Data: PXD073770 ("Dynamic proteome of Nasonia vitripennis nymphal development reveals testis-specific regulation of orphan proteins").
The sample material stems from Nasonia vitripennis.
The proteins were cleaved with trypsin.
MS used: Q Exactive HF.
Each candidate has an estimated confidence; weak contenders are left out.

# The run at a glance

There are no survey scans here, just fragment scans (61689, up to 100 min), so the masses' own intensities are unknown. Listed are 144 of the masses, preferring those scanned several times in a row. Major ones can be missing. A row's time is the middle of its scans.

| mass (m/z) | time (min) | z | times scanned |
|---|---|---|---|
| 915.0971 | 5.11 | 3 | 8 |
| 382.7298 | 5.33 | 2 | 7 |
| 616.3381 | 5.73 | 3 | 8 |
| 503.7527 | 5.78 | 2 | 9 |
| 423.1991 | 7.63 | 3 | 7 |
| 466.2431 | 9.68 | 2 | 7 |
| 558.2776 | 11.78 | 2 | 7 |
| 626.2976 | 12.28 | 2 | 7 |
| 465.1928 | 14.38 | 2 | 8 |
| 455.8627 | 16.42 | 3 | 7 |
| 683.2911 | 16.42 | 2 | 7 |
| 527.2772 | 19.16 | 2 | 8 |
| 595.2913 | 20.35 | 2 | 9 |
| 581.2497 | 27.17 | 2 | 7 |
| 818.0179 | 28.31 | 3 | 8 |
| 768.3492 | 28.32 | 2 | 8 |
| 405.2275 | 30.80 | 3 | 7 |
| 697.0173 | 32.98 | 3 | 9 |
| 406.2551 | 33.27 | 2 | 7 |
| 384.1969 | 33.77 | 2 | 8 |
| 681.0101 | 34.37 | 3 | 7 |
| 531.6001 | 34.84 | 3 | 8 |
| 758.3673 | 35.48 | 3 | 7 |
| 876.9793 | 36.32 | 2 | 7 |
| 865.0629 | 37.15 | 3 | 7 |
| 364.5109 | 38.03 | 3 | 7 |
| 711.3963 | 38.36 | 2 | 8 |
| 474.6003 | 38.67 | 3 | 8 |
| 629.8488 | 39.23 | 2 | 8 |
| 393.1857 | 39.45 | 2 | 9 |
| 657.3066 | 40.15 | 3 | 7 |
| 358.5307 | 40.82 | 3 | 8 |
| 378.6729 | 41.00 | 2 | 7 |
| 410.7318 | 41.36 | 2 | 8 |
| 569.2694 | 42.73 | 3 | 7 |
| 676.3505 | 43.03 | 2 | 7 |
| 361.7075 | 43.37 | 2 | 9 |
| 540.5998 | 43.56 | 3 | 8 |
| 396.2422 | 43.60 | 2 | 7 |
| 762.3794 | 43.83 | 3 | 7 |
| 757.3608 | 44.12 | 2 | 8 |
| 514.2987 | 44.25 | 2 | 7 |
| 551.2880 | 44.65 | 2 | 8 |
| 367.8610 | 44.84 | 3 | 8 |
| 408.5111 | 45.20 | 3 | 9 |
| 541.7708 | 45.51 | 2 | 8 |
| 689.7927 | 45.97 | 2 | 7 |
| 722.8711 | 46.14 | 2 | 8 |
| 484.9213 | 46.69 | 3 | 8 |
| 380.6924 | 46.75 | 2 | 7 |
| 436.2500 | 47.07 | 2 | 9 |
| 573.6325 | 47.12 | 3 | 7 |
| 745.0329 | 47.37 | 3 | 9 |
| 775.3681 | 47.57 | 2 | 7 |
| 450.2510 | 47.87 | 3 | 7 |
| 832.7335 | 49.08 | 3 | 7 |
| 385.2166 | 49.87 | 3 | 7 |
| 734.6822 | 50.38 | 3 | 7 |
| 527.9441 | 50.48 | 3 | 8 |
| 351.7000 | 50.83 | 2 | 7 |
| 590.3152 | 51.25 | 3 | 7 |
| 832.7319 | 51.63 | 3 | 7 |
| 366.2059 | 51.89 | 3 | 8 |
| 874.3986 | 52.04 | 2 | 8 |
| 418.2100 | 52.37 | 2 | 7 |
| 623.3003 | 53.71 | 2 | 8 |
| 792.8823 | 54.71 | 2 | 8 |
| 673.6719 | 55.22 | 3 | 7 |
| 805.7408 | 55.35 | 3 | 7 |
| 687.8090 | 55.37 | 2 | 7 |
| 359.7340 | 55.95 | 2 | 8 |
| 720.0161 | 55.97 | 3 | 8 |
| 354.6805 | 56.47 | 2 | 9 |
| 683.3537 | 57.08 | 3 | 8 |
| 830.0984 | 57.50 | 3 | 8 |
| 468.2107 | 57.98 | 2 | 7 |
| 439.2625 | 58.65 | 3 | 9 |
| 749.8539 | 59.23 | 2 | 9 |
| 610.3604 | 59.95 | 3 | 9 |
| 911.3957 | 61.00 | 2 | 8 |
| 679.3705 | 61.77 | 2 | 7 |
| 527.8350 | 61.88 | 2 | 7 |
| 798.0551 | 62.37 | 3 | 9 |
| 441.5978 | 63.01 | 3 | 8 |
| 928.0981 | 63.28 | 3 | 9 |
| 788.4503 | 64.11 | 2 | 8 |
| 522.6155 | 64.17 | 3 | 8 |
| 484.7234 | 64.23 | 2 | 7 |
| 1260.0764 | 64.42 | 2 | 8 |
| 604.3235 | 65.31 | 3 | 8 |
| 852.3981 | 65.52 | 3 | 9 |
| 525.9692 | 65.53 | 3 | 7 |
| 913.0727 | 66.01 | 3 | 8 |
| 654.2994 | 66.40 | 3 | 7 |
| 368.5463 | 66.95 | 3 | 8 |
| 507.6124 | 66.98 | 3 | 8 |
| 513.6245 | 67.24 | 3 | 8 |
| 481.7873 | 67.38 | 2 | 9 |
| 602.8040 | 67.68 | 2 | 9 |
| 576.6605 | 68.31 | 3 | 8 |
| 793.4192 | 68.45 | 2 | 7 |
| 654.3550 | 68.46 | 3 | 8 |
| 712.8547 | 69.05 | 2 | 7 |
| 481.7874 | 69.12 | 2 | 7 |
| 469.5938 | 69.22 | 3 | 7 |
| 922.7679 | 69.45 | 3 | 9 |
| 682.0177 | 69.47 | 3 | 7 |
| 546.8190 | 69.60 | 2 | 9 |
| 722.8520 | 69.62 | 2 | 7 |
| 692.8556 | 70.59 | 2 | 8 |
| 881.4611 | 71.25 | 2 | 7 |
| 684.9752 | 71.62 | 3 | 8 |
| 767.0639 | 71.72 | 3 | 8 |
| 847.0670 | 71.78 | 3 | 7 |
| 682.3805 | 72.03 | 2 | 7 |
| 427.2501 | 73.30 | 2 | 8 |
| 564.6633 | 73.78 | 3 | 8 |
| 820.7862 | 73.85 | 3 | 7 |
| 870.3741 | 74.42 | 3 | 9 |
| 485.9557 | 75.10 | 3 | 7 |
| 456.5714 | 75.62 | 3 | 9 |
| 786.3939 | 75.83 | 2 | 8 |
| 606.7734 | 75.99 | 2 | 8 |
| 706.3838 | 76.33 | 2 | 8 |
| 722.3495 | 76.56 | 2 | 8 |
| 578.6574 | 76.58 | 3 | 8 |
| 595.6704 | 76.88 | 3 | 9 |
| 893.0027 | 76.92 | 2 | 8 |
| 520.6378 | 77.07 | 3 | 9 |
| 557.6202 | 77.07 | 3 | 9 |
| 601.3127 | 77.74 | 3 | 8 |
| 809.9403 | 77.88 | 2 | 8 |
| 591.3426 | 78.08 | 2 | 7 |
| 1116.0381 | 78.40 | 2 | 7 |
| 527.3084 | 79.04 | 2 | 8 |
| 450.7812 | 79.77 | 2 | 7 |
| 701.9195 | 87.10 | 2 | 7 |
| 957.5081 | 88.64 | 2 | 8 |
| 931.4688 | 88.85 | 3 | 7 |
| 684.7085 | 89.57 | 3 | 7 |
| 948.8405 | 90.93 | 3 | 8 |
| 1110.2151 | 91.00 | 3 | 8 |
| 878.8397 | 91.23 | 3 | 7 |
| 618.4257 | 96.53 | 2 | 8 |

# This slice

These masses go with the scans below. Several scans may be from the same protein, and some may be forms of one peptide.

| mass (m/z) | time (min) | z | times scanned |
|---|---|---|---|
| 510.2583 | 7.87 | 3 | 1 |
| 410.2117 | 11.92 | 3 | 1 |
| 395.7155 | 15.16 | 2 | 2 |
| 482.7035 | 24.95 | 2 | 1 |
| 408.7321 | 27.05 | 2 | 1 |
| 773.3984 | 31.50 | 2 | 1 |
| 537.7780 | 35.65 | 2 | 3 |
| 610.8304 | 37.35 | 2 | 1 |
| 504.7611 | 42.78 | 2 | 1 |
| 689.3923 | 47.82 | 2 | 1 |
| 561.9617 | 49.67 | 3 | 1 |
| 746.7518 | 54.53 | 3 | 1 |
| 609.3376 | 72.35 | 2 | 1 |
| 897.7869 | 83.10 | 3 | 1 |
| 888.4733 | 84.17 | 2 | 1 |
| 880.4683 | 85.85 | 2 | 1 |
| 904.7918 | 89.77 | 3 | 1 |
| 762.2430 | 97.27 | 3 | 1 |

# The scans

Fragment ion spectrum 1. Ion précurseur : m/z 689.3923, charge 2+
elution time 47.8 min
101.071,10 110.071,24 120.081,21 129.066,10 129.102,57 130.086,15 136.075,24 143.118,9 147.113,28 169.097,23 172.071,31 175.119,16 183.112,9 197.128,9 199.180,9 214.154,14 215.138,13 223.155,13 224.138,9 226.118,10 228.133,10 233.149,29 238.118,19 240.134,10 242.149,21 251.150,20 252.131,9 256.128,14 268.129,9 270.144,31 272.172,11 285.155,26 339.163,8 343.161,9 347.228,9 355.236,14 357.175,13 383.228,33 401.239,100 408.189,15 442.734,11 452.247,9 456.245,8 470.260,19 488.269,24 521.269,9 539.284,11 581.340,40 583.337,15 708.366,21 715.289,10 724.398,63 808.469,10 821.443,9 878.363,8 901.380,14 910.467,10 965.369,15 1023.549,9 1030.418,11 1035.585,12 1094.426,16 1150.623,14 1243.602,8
Ion assignments: [(724.398, "y7"), (129.102, "y1-H2O"), (147.113, "y1"), (242.149, "b2"), (130.086, "y1-NH3"), (355.236, "b3"), (214.154, "a2"), (101.071, "a1"), (910.467, "y9"), (224.138, "b2-H2O"), (1023.549, "y10")]
Sequences that fit:
- QLIIADPPAQSPK: high
Protein: Cullin-5 (A0A7M7Q9J5)
Likely co-fragmented peptide: GAVDGGLNIPHSLK [z=2] - b2 129.066, b3 228.133, b4 343.161, y3 347.228, y5 581.340, y7 808.469, y11 1150.623

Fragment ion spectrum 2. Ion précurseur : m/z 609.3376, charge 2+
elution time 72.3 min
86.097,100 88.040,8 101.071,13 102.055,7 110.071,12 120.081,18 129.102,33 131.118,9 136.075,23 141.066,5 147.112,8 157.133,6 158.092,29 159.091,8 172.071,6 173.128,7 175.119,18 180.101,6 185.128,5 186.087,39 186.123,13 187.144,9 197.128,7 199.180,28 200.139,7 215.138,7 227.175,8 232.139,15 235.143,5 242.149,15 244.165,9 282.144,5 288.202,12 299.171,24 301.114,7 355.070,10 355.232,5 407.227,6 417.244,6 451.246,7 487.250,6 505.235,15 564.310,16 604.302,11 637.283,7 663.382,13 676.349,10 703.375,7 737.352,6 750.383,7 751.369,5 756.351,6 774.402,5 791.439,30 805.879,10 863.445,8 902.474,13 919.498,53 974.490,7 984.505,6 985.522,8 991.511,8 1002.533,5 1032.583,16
Ion assignments: [(86.097, "immonium L/I"), (919.498, "y7"), (186.087, "b2"), (791.439, "y6"), (158.092, "a2"), (299.171, "b3"), (175.119, "y1"), (120.081, "immonium F"), (1032.583, "y8"), (564.310, "y4"), (242.149, "int. IQ"), (663.382, "y5"), (101.071, "immonium Q"), (902.474, "y7-NH3"), (288.202, "y2"), (102.055, "immonium E"), (451.246, "y7-H2O^2"), (417.244, "y3"), (157.133, "int. AI-CO"), (282.144, "b3-NH3"), (185.128, "int. AI")]
Sequences that fit:
- NAIQQVFELR: very high
Protein: Ras-related GTP-binding protein D (A0A7M7G3F4)

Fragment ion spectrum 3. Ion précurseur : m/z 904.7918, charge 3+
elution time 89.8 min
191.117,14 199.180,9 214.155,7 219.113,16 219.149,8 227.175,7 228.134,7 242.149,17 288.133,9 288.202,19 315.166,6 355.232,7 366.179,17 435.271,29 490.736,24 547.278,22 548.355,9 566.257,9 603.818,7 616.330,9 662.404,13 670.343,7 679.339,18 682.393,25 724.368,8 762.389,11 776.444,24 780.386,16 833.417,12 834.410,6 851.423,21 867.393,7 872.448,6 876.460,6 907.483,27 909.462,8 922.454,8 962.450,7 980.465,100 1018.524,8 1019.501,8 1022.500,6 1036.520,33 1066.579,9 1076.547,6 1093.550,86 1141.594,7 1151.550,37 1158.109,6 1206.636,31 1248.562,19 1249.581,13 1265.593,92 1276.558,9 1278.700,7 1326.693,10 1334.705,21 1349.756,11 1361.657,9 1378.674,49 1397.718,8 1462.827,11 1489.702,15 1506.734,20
Ion assignments: [(980.465, "b9"), (1265.593, "y10"), (1093.550, "b10"), (1378.674, "y11"), (1151.550, "y9"), (1036.520, "y8"), (1206.636, "b11"), (435.271, "y3"), (907.483, "y7"), (776.444, "y6"), (490.736, "b9^2"), (547.278, "b10^2"), (851.423, "b8"), (1506.734, "y12"), (1248.562, "y10-NH3"), (288.202, "y2"), (679.339, "b6"), (242.149, "int. LQ"), (219.113, "b4^2"), (780.386, "b7"), (1489.702, "y12-NH3"), (833.417, "b8-H2O"), (199.180, "int. LL-CO"), (1361.657, "y11-NH3"), (566.257, "b5"), (548.355, "y4"), (1019.501, "y8-NH3"), (227.175, "int. LL"), (228.134, "int. IN"), (214.155, "int. LQ-CO"), (355.232, "int. LLQ"), (603.818, "b11^2"), (962.450, "b9-H2O")]
Sequences that fit:
- LAHDELTAELLQINDEMNNLFLR: very high
Protein: TOM1-like protein 2 (A0A7M7G7Z7)

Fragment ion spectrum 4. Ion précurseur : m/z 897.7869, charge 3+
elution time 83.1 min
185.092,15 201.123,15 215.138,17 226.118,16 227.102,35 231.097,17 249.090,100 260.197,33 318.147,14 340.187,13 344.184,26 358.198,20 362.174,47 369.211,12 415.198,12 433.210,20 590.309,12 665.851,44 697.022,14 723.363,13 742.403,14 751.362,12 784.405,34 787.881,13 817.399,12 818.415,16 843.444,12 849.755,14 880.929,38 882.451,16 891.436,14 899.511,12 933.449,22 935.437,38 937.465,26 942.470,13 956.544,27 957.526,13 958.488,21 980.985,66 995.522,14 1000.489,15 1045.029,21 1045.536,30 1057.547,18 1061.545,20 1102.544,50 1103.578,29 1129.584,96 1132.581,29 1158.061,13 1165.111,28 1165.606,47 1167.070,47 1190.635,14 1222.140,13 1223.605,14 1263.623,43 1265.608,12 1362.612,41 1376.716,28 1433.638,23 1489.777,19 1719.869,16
Ion assignments: [(249.090, "b2"), (1129.584, "y21^2"), (362.174, "b3"), (1165.606, "y22^2 M+1"), (1263.623, "y12"), (260.197, "y2"), (1132.581, "y11"), (1376.716, "y13"), (1165.111, "y22^2"), (933.449, "y9"), (358.198, "y3-NH3"), (1061.545, "y10"), (433.210, "b4"), (1489.777, "y14"), (1719.869, "y16"), (818.415, "y8"), (185.092, "b2-CH4SO"), (415.198, "b4-H2O"), (369.211, "b4-CH4SO"), (590.309, "y6")]
Sequences that fit:
- M[+15.9949]TLAPDVNLTELIMAKDDLSGADIK as its M+1 isotope: low
- M[+15.9949]TLAPDVN[+0.9840]LTELIMAKDDLSGADIK: very low
The extra dalton could be deamidation or an isotope peak.
Protein: AAA+ ATPase domain-containing protein (A0A7M7LJG5)

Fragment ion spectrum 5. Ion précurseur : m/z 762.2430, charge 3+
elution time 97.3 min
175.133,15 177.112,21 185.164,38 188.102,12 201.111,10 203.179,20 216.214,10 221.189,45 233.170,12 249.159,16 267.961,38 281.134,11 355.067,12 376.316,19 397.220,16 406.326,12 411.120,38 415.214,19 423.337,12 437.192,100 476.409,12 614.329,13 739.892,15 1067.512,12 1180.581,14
Ion assignments: none
Sequences that fit: no peptide assigned

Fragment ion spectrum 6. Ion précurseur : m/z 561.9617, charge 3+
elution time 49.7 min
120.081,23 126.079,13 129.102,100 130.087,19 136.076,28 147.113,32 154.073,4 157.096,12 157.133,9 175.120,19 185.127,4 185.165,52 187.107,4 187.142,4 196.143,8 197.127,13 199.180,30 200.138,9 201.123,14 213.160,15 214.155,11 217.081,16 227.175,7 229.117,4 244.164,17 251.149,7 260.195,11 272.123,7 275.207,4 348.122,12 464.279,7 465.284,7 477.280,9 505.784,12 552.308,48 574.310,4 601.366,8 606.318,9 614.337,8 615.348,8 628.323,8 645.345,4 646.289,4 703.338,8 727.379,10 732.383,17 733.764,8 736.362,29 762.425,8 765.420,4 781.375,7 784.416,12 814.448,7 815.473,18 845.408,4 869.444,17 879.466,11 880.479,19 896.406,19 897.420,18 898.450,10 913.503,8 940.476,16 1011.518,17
Ion assignments: [(129.102, "y1-H2O"), (185.165, "a2"), (147.113, "y1"), (736.362, "y14^2"), (130.087, "y1-NH3"), (1011.518, "y10"), (869.444, "y8"), (732.383, "y7"), (940.476, "y9"), (213.160, "b2"), (348.122, "int. SEM"), (628.323, "y12^2"), (574.310, "y5"), (645.345, "y6")]
Sequences that fit:
- VLSEMLAAHSAGLQEK: very high
Protein: TOM1-like protein 2 (A0A7M7G7Z7)

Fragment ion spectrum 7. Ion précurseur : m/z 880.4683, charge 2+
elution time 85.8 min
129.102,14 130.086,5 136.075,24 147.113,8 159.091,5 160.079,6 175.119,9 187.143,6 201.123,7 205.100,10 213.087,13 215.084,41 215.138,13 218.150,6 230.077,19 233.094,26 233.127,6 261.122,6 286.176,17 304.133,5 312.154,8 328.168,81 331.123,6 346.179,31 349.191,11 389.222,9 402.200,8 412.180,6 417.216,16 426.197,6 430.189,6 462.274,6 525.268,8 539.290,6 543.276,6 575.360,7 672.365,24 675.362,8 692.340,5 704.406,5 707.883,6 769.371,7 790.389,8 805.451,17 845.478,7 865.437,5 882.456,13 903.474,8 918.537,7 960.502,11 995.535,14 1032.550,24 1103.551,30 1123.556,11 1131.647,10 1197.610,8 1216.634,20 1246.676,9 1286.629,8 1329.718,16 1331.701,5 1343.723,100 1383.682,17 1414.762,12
Ion assignments: [(1343.723, "y12"), (328.168, "b3-H2O"), (215.084, "b2-H2O"), (346.179, "b3"), (233.094, "b2"), (672.365, "y12^2"), (286.176, "int. TLA"), (805.451, "y7"), (417.216, "b4"), (129.102, "y1-H2O"), (215.138, "int. TL"), (213.087, "int. PD"), (1414.762, "y13"), (349.191, "y3"), (205.100, "a2"), (1131.647, "y10"), (389.222, "a4"), (1246.676, "y11"), (312.154, "int. PDV"), (147.113, "y1"), (201.123, "y2-NH3"), (918.537, "y8"), (575.360, "y5"), (426.197, "int. PDVN"), (462.274, "y4"), (707.883, "y13^2"), (187.143, "int. TL-CO"), (218.150, "y2"), (704.406, "y6"), (130.086, "y1-NH3")]
Sequences that fit:
- MTLAPDVNLTELIMAK: very high
Protein: AAA+ ATPase domain-containing protein (A0A7M7LJG5)
Likely co-fragmented peptide: TGDGVLIAEIDLNLC[+57.0215]R [z=2] - y1 175.119, b4 331.123, b6 543.276, y5 675.362, y6 790.389, y7 903.474, y9 1103.551, y10 1216.634, y11 1329.718

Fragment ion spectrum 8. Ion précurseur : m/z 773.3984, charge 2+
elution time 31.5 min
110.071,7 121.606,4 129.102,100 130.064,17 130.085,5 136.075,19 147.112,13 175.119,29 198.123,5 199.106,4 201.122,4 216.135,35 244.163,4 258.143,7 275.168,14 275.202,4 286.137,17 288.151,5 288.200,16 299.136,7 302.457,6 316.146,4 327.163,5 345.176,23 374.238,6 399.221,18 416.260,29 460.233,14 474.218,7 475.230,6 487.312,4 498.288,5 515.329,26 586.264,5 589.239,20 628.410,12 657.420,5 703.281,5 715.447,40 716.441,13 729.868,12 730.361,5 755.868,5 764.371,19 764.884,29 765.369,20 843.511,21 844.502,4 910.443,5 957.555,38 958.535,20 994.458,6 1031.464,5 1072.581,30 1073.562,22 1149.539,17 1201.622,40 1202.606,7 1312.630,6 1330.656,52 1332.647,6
Ion assignments: [(1330.656, "y11"), (1201.622, "y10"), (715.447, "y6"), (957.555, "y8"), (216.135, "b2"), (1072.581, "y9"), (416.260, "y3"), (764.884, "prec-NH3^2"), (175.119, "y1"), (515.329, "y4"), (345.176, "b3"), (843.511, "y7"), (589.239, "b5"), (288.200, "y2"), (628.410, "y5"), (729.868, "y12^2"), (258.143, "int. KE"), (474.218, "b4"), (1312.630, "y11-H2O"), (327.163, "b3-H2O"), (1031.464, "b9"), (703.281, "b6"), (198.123, "b2-H2O"), (201.122, "int. SI"), (199.106, "b2-NH3")]
Sequences that fit:
- SKEEDNQSIVQLR: very high
Protein: Cullin-5 (A0A7M7Q9J5)

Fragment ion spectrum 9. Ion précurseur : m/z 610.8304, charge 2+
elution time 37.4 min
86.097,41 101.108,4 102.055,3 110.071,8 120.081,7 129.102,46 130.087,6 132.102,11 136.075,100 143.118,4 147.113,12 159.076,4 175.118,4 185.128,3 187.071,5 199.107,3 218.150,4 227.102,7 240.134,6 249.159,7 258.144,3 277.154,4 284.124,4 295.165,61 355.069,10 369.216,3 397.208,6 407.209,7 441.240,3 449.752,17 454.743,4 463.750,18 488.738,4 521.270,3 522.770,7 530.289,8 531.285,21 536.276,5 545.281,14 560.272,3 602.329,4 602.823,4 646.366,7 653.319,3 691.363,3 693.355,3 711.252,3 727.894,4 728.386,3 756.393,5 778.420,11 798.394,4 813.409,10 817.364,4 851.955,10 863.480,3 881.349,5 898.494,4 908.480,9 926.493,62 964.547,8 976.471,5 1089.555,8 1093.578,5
Ion assignments: [(136.075, "immonium Y"), (926.493, "b9"), (295.165, "y2"), (86.097, "immonium L/I"), (463.750, "b9^2"), (545.281, "b10^2"), (132.102, "y1"), (813.409, "b8"), (908.480, "b9-H2O"), (1089.555, "b10"), (530.289, "b5"), (227.102, "int. PE"), (407.209, "b8^2"), (240.134, "int. KE-H2O"), (397.208, "int. PEGL"), (756.393, "b7"), (187.071, "int. EG"), (536.276, "b10-H2O^2"), (454.743, "b9-H2O^2"), (284.124, "int. PEG"), (898.494, "a9"), (159.076, "int. EG-CO"), (101.108, "a1"), (277.154, "y2-H2O"), (691.363, "y6"), (369.216, "b3-NH3"), (258.144, "int. KE"), (199.107, "int. PE-CO"), (102.055, "immonium E"), (560.272, "int. PEGLY")]
Sequences that fit:
- KKEGSPEGLYL: very high
Protein: AAA+ ATPase domain-containing protein (A0A7M7LJG5)

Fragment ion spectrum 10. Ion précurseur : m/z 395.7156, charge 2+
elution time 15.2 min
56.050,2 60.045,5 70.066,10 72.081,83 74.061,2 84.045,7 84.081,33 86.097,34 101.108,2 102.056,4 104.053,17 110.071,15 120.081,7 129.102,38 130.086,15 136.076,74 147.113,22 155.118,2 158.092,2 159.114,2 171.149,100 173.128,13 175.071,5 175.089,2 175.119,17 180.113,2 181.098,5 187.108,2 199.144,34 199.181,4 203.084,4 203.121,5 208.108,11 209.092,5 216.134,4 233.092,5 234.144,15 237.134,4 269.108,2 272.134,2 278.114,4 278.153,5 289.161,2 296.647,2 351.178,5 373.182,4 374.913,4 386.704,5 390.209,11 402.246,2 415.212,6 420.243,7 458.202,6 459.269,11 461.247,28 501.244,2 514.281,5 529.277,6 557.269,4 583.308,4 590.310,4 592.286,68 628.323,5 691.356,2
Ion assignments: [(171.149, "a2"), (72.081, "immonium V"), (592.286, "y5"), (199.144, "b2"), (461.247, "y4"), (104.053, "immonium M"), (175.119, "y1"), (390.209, "y3"), (373.182, "y3-NH3"), (203.084, "int. MA"), (74.061, "immonium T"), (691.356, "y6"), (289.161, "y2"), (272.134, "y2-NH3"), (296.647, "y5^2"), (158.092, "y1-NH3"), (175.089, "int. MA-CO")]
Sequences that fit:
- VVMATNR: very high
Protein: AAA+ ATPase domain-containing protein (A0A7M7LJG5)

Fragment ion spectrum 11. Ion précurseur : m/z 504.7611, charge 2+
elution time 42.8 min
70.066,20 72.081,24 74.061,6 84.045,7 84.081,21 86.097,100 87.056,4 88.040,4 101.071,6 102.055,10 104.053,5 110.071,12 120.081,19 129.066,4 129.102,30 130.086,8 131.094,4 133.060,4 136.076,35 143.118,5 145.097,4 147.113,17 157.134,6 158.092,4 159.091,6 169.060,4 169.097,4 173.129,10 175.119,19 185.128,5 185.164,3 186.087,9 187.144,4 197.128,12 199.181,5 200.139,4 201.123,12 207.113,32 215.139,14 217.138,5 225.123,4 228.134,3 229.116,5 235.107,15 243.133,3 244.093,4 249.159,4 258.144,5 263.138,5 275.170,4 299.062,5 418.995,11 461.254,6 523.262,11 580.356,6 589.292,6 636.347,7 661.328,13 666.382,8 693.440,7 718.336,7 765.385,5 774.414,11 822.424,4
Ion assignments: [(86.097, "immonium L/I"), (136.076, "immonium Y"), (207.113, "a2"), (129.102, "y1-H2O"), (84.081, "immonium K-NH3"), (147.113, "y1"), (235.107, "b2"), (661.328, "y5"), (774.414, "y6"), (102.055, "immonium E"), (130.086, "y1-NH3"), (84.045, "immonium E-H2O"), (461.254, "y3"), (101.071, "immonium Q"), (159.091, "immonium W"), (258.144, "y2-NH3"), (275.170, "y2")]
Sequences that fit:
- AYIAEWQK: very high
Protein: Cullin-5 (A0A7M7Q9J5)
Likely co-fragmented peptide: NIRPVIVEDEAVR [z=3] - y1 175.119, b2 228.134, b5 580.356, y5 589.292, b6 693.440, y6 718.336

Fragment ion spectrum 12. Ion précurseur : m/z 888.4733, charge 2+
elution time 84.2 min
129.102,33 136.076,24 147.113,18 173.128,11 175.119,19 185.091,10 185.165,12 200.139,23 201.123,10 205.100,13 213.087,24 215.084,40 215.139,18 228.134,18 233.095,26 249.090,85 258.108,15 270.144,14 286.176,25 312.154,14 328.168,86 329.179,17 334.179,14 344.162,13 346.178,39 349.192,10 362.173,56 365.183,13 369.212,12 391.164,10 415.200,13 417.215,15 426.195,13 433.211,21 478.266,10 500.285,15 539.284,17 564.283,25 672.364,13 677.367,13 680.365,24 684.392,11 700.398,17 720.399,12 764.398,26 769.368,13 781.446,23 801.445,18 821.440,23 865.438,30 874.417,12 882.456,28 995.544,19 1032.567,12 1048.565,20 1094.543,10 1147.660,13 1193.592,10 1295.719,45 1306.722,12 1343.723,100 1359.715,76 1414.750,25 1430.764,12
Compared with scan 7, this peptide measures about 16.01 Da heavier. Shared peaks include scan 7's b2, b3, b4 and y1. Moved by the same mass, divided by the ion's charge: scan 7's y6 to 720.399, y12 to 1359.715, y12^2 to 680.365, y13 to 1430.764.
Ion assignments: [(328.168, "b3-H2O"), (1359.715, "y12"), (1295.719, "y12-CH4SO"), (215.084, "b2-H2O"), (346.178, "b3"), (129.102, "y1-H2O"), (233.095, "b2"), (286.176, "int. TLA"), (680.365, "y12^2"), (821.440, "y7"), (200.139, "y2-H2O"), (1048.565, "y9"), (147.113, "y1"), (329.179, "int. NLT"), (539.284, "int. PDVNL"), (417.215, "b4"), (312.154, "int. PDV"), (205.100, "a2"), (365.183, "y3"), (426.195, "int. PDVN"), (1430.764, "y13"), (720.399, "y6"), (201.123, "y2-NH3"), (478.266, "y4")]
Sequences that fit:
- MTLAPDVNLTELIM[+15.9949]AK: high
Protein: AAA+ ATPase domain-containing protein (A0A7M7LJG5)

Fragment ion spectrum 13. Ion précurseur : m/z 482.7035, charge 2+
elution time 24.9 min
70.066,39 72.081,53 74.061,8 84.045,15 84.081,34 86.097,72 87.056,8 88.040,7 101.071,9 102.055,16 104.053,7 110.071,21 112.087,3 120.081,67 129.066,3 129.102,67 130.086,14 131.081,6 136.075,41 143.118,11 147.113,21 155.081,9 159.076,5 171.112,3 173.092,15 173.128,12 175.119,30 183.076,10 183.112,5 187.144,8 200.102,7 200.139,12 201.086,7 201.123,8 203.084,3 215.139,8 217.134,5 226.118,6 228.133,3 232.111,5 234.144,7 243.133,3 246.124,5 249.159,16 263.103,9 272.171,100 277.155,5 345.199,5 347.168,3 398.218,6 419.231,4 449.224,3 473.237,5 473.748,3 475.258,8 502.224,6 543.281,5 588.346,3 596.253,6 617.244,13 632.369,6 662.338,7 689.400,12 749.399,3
Ion assignments: [(272.171, "y2"), (120.081, "immonium F"), (70.066, "immonium P"), (175.119, "y1"), (102.055, "a1"), (84.045, "immonium E-H2O"), (173.092, "a2"), (183.076, "b2-H2O"), (88.040, "immonium D"), (201.086, "b2"), (502.224, "y4"), (112.087, "immonium R-NH3")]
Sequences that fit:
- EAFDDDPR: very high
Protein: Cullin-5 (A0A7M7Q9J5)

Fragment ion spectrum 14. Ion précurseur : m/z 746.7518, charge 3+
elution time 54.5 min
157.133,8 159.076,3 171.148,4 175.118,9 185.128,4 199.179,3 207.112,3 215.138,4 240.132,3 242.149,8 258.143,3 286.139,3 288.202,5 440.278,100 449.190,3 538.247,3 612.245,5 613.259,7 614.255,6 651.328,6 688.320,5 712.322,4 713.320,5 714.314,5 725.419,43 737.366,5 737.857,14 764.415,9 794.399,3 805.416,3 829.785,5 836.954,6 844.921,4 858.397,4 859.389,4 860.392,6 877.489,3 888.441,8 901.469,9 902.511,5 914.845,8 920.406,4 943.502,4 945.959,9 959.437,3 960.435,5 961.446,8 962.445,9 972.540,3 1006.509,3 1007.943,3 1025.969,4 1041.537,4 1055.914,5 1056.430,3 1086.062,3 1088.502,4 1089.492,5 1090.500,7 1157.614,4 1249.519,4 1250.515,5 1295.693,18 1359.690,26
Ion assignments: [(440.278, "y8^2"), (725.419, "prec-CH4SO^3"), (1359.690, "b12"), (1295.693, "b12-CH4SO"), (175.118, "y1"), (902.511, "y16-H2O^2"), (171.148, "a2"), (877.489, "b16^2")]
Sequences that fit:
- VVM[+15.9949]ATNRIETLDPALIRPGR: low
Protein: AAA+ ATPase domain-containing protein (A0A7M7LJG5), if the peptide is right

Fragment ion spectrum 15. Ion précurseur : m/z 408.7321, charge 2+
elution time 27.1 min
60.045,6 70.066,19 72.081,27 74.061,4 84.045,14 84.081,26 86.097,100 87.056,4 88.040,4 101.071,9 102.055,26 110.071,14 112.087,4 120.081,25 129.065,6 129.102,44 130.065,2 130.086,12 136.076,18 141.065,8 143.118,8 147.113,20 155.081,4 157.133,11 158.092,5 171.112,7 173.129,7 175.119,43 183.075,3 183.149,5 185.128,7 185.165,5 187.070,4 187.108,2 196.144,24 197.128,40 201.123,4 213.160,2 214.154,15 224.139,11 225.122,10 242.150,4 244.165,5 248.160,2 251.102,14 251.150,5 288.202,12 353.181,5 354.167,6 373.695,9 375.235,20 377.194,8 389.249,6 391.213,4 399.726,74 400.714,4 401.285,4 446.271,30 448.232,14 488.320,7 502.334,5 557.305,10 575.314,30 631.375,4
Ion assignments: [(86.097, "immonium L/I"), (399.726, "prec-H2O^2"), (175.119, "y1"), (575.314, "y5"), (446.271, "y4"), (102.055, "immonium E"), (375.235, "y3"), (214.154, "a2"), (84.045, "immonium E-H2O"), (288.202, "y2"), (224.139, "b2-H2O"), (225.122, "b2-NH3"), (557.305, "y5-H2O"), (101.071, "a1"), (173.129, "int. SL-CO"), (60.045, "immonium S"), (354.167, "b3-NH3"), (353.181, "b3-H2O"), (158.092, "y1-NH3"), (201.123, "int. SL"), (112.087, "immonium R-NH3"), (242.150, "b2")]
Sequences that fit:
- QLEASLR: very high
Protein: Cullin-5 (A0A7M7Q9J5)

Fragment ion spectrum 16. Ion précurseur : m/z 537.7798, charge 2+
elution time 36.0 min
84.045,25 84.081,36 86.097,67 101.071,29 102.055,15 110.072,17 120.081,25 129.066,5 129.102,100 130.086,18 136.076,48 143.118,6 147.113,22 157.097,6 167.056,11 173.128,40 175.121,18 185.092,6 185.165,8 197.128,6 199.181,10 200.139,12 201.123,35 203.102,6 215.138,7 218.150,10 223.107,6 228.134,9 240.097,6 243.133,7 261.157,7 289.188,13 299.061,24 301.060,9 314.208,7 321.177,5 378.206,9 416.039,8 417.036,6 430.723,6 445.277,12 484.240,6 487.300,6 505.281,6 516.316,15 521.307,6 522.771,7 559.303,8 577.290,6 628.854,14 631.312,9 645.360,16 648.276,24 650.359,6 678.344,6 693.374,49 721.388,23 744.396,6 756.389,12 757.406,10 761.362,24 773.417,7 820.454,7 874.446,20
Ion assignments: [(129.102, "y1-H2O"), (86.097, "immonium L/I"), (136.076, "immonium Y"), (84.081, "immonium K-NH3"), (101.071, "immonium Q"), (120.081, "immonium F"), (84.045, "immonium Q-NH3"), (147.113, "y1"), (130.086, "y1-NH3"), (631.312, "y5"), (744.396, "y6"), (203.102, "b2"), (185.092, "b2-H2O"), (484.240, "y4"), (321.177, "y3")]
Sequences that fit:
- TTQIFYSSK: high
Protein: Prolyl endopeptidase (A0A7M7LLY6)
Likely co-fragmented peptide: TVILSEC[+57.0215]PR [z=2] - y1 175.121, b2 201.123, b3 314.208, y5 648.276, y6 761.362, y7 874.446

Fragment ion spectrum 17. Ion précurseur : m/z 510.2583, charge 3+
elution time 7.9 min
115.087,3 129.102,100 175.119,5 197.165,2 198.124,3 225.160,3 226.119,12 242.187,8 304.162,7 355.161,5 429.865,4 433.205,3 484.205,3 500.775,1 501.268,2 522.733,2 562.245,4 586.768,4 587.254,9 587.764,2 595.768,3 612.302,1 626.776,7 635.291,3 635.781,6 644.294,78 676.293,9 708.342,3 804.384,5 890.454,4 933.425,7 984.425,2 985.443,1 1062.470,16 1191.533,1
Ion assignments: [(644.294, "y10^2"), (1062.470, "y8"), (226.119, "int. PQ"), (676.293, "y5"), (587.254, "y9-NH3^2"), (242.187, "b2"), (933.425, "y7"), (304.162, "y2"), (635.781, "y10-NH3^2"), (355.161, "int. PQE"), (175.119, "y1"), (804.384, "y6"), (429.865, "y10^3"), (586.768, "y9-H2O^2"), (562.245, "y4"), (595.768, "y9^2"), (635.291, "y10-H2O^2"), (484.205, "int. PQEE"), (198.124, "int. PQ-CO"), (708.342, "y11^2"), (225.160, "b2-NH3"), (433.205, "y3"), (522.733, "y8-H2O^2"), (612.302, "int. PQEEK")]
Sequences that fit:
- LKPQEEKNEEER: very high
Protein: AAA+ ATPase domain-containing protein (A0A7M7LJG5)

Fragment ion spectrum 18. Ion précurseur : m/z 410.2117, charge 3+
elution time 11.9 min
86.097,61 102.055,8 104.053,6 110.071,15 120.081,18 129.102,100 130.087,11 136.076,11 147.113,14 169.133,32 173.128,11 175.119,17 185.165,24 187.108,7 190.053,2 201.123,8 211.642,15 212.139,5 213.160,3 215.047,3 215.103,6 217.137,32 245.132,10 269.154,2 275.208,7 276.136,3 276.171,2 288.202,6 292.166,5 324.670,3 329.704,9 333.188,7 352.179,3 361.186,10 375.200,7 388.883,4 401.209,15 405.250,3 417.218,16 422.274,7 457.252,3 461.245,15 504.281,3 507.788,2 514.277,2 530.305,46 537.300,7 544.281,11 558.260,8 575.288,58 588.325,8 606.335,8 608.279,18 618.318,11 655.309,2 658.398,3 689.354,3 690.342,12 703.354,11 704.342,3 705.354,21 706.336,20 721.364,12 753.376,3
Ion assignments: [(129.102, "y1-H2O"), (120.081, "immonium F"), (211.642, "y3^2"), (147.113, "y1"), (130.087, "y1-NH3"), (102.055, "immonium E"), (275.208, "y2"), (422.274, "y3"), (537.300, "y4"), (375.200, "b3"), (104.053, "immonium M"), (212.139, "b2-CH4SO"), (753.376, "y6"), (276.136, "b2"), (324.670, "y5-H2O^2"), (405.250, "y3-NH3"), (269.154, "y4^2")]
Sequences that fit:
- M[+15.9949]KVTSEDFKK: high
Protein: AAA+ ATPase domain-containing protein (A0A7M7LJG5)

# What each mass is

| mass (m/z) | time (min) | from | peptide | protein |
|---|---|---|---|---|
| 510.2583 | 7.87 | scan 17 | LKPQEEKNEEER | AAA+ ATPase domain-containing protein (A0A7M7LJG5) |
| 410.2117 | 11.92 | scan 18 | M[+15.9949]KVTSEDFKK | AAA+ ATPase domain-containing protein (A0A7M7LJG5) |
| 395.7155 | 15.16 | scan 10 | VVMATNR | AAA+ ATPase domain-containing protein (A0A7M7LJG5) |
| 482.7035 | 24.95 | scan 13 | EAFDDDPR | Cullin-5 (A0A7M7Q9J5) |
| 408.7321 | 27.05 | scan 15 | QLEASLR | Cullin-5 (A0A7M7Q9J5) |
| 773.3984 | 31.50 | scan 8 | SKEEDNQSIVQLR | Cullin-5 (A0A7M7Q9J5) |
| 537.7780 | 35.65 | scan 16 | TTQIFYSSK | Prolyl endopeptidase (A0A7M7LLY6) |
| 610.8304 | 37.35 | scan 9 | KKEGSPEGLYL | AAA+ ATPase domain-containing protein (A0A7M7LJG5) |
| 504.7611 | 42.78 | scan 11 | AYIAEWQK | Cullin-5 (A0A7M7Q9J5) |
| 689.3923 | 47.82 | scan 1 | QLIIADPPAQSPK | Cullin-5 (A0A7M7Q9J5) |
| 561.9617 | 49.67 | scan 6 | VLSEMLAAHSAGLQEK | TOM1-like protein 2 (A0A7M7G7Z7) |
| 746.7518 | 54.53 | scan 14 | VVM[+15.9949]ATNRIETLDPALIRPGR (uncertain) | AAA+ ATPase domain-containing protein (A0A7M7LJG5), if the peptide is right |
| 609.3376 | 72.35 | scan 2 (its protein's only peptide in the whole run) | NAIQQVFELR | Ras-related GTP-binding protein D (A0A7M7G3F4) (rests on one peptide) |
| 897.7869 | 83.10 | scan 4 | M[+15.9949]TLAPDVNLTELIMAKDDLSGADIK as its M+1 isotope (uncertain) | AAA+ ATPase domain-containing protein (A0A7M7LJG5) |
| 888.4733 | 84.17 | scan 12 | MTLAPDVNLTELIM[+15.9949]AK | AAA+ ATPase domain-containing protein (A0A7M7LJG5) |
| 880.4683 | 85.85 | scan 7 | MTLAPDVNLTELIMAK | AAA+ ATPase domain-containing protein (A0A7M7LJG5) |
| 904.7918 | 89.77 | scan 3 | LAHDELTAELLQINDEMNNLFLR | TOM1-like protein 2 (A0A7M7G7Z7) |
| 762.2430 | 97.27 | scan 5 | unlabelled | - |

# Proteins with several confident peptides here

- Scans 1, 8, 11, 13 and 15: 5 peptides of Cullin-5 (A0A7M7Q9J5). These scans cover residues 86-93, 107-113, 351-358, 665-677 and 718-730 of its 799 residues.
- Scans 3 and 6: 2 peptides of TOM1-like protein 2 (A0A7M7G7Z7). These scans cover residues 251-266 and 300-322 of its 517 residues.
- Scans 4, 7, 9, 10, 12, 17 and 18: 6 peptides of AAA+ ATPase domain-containing protein (A0A7M7LJG5). These scans cover residues 85-96, 327-333, 372-396, 412-421 and 430-440 of its 440 residues. Scan 14 may belong here too.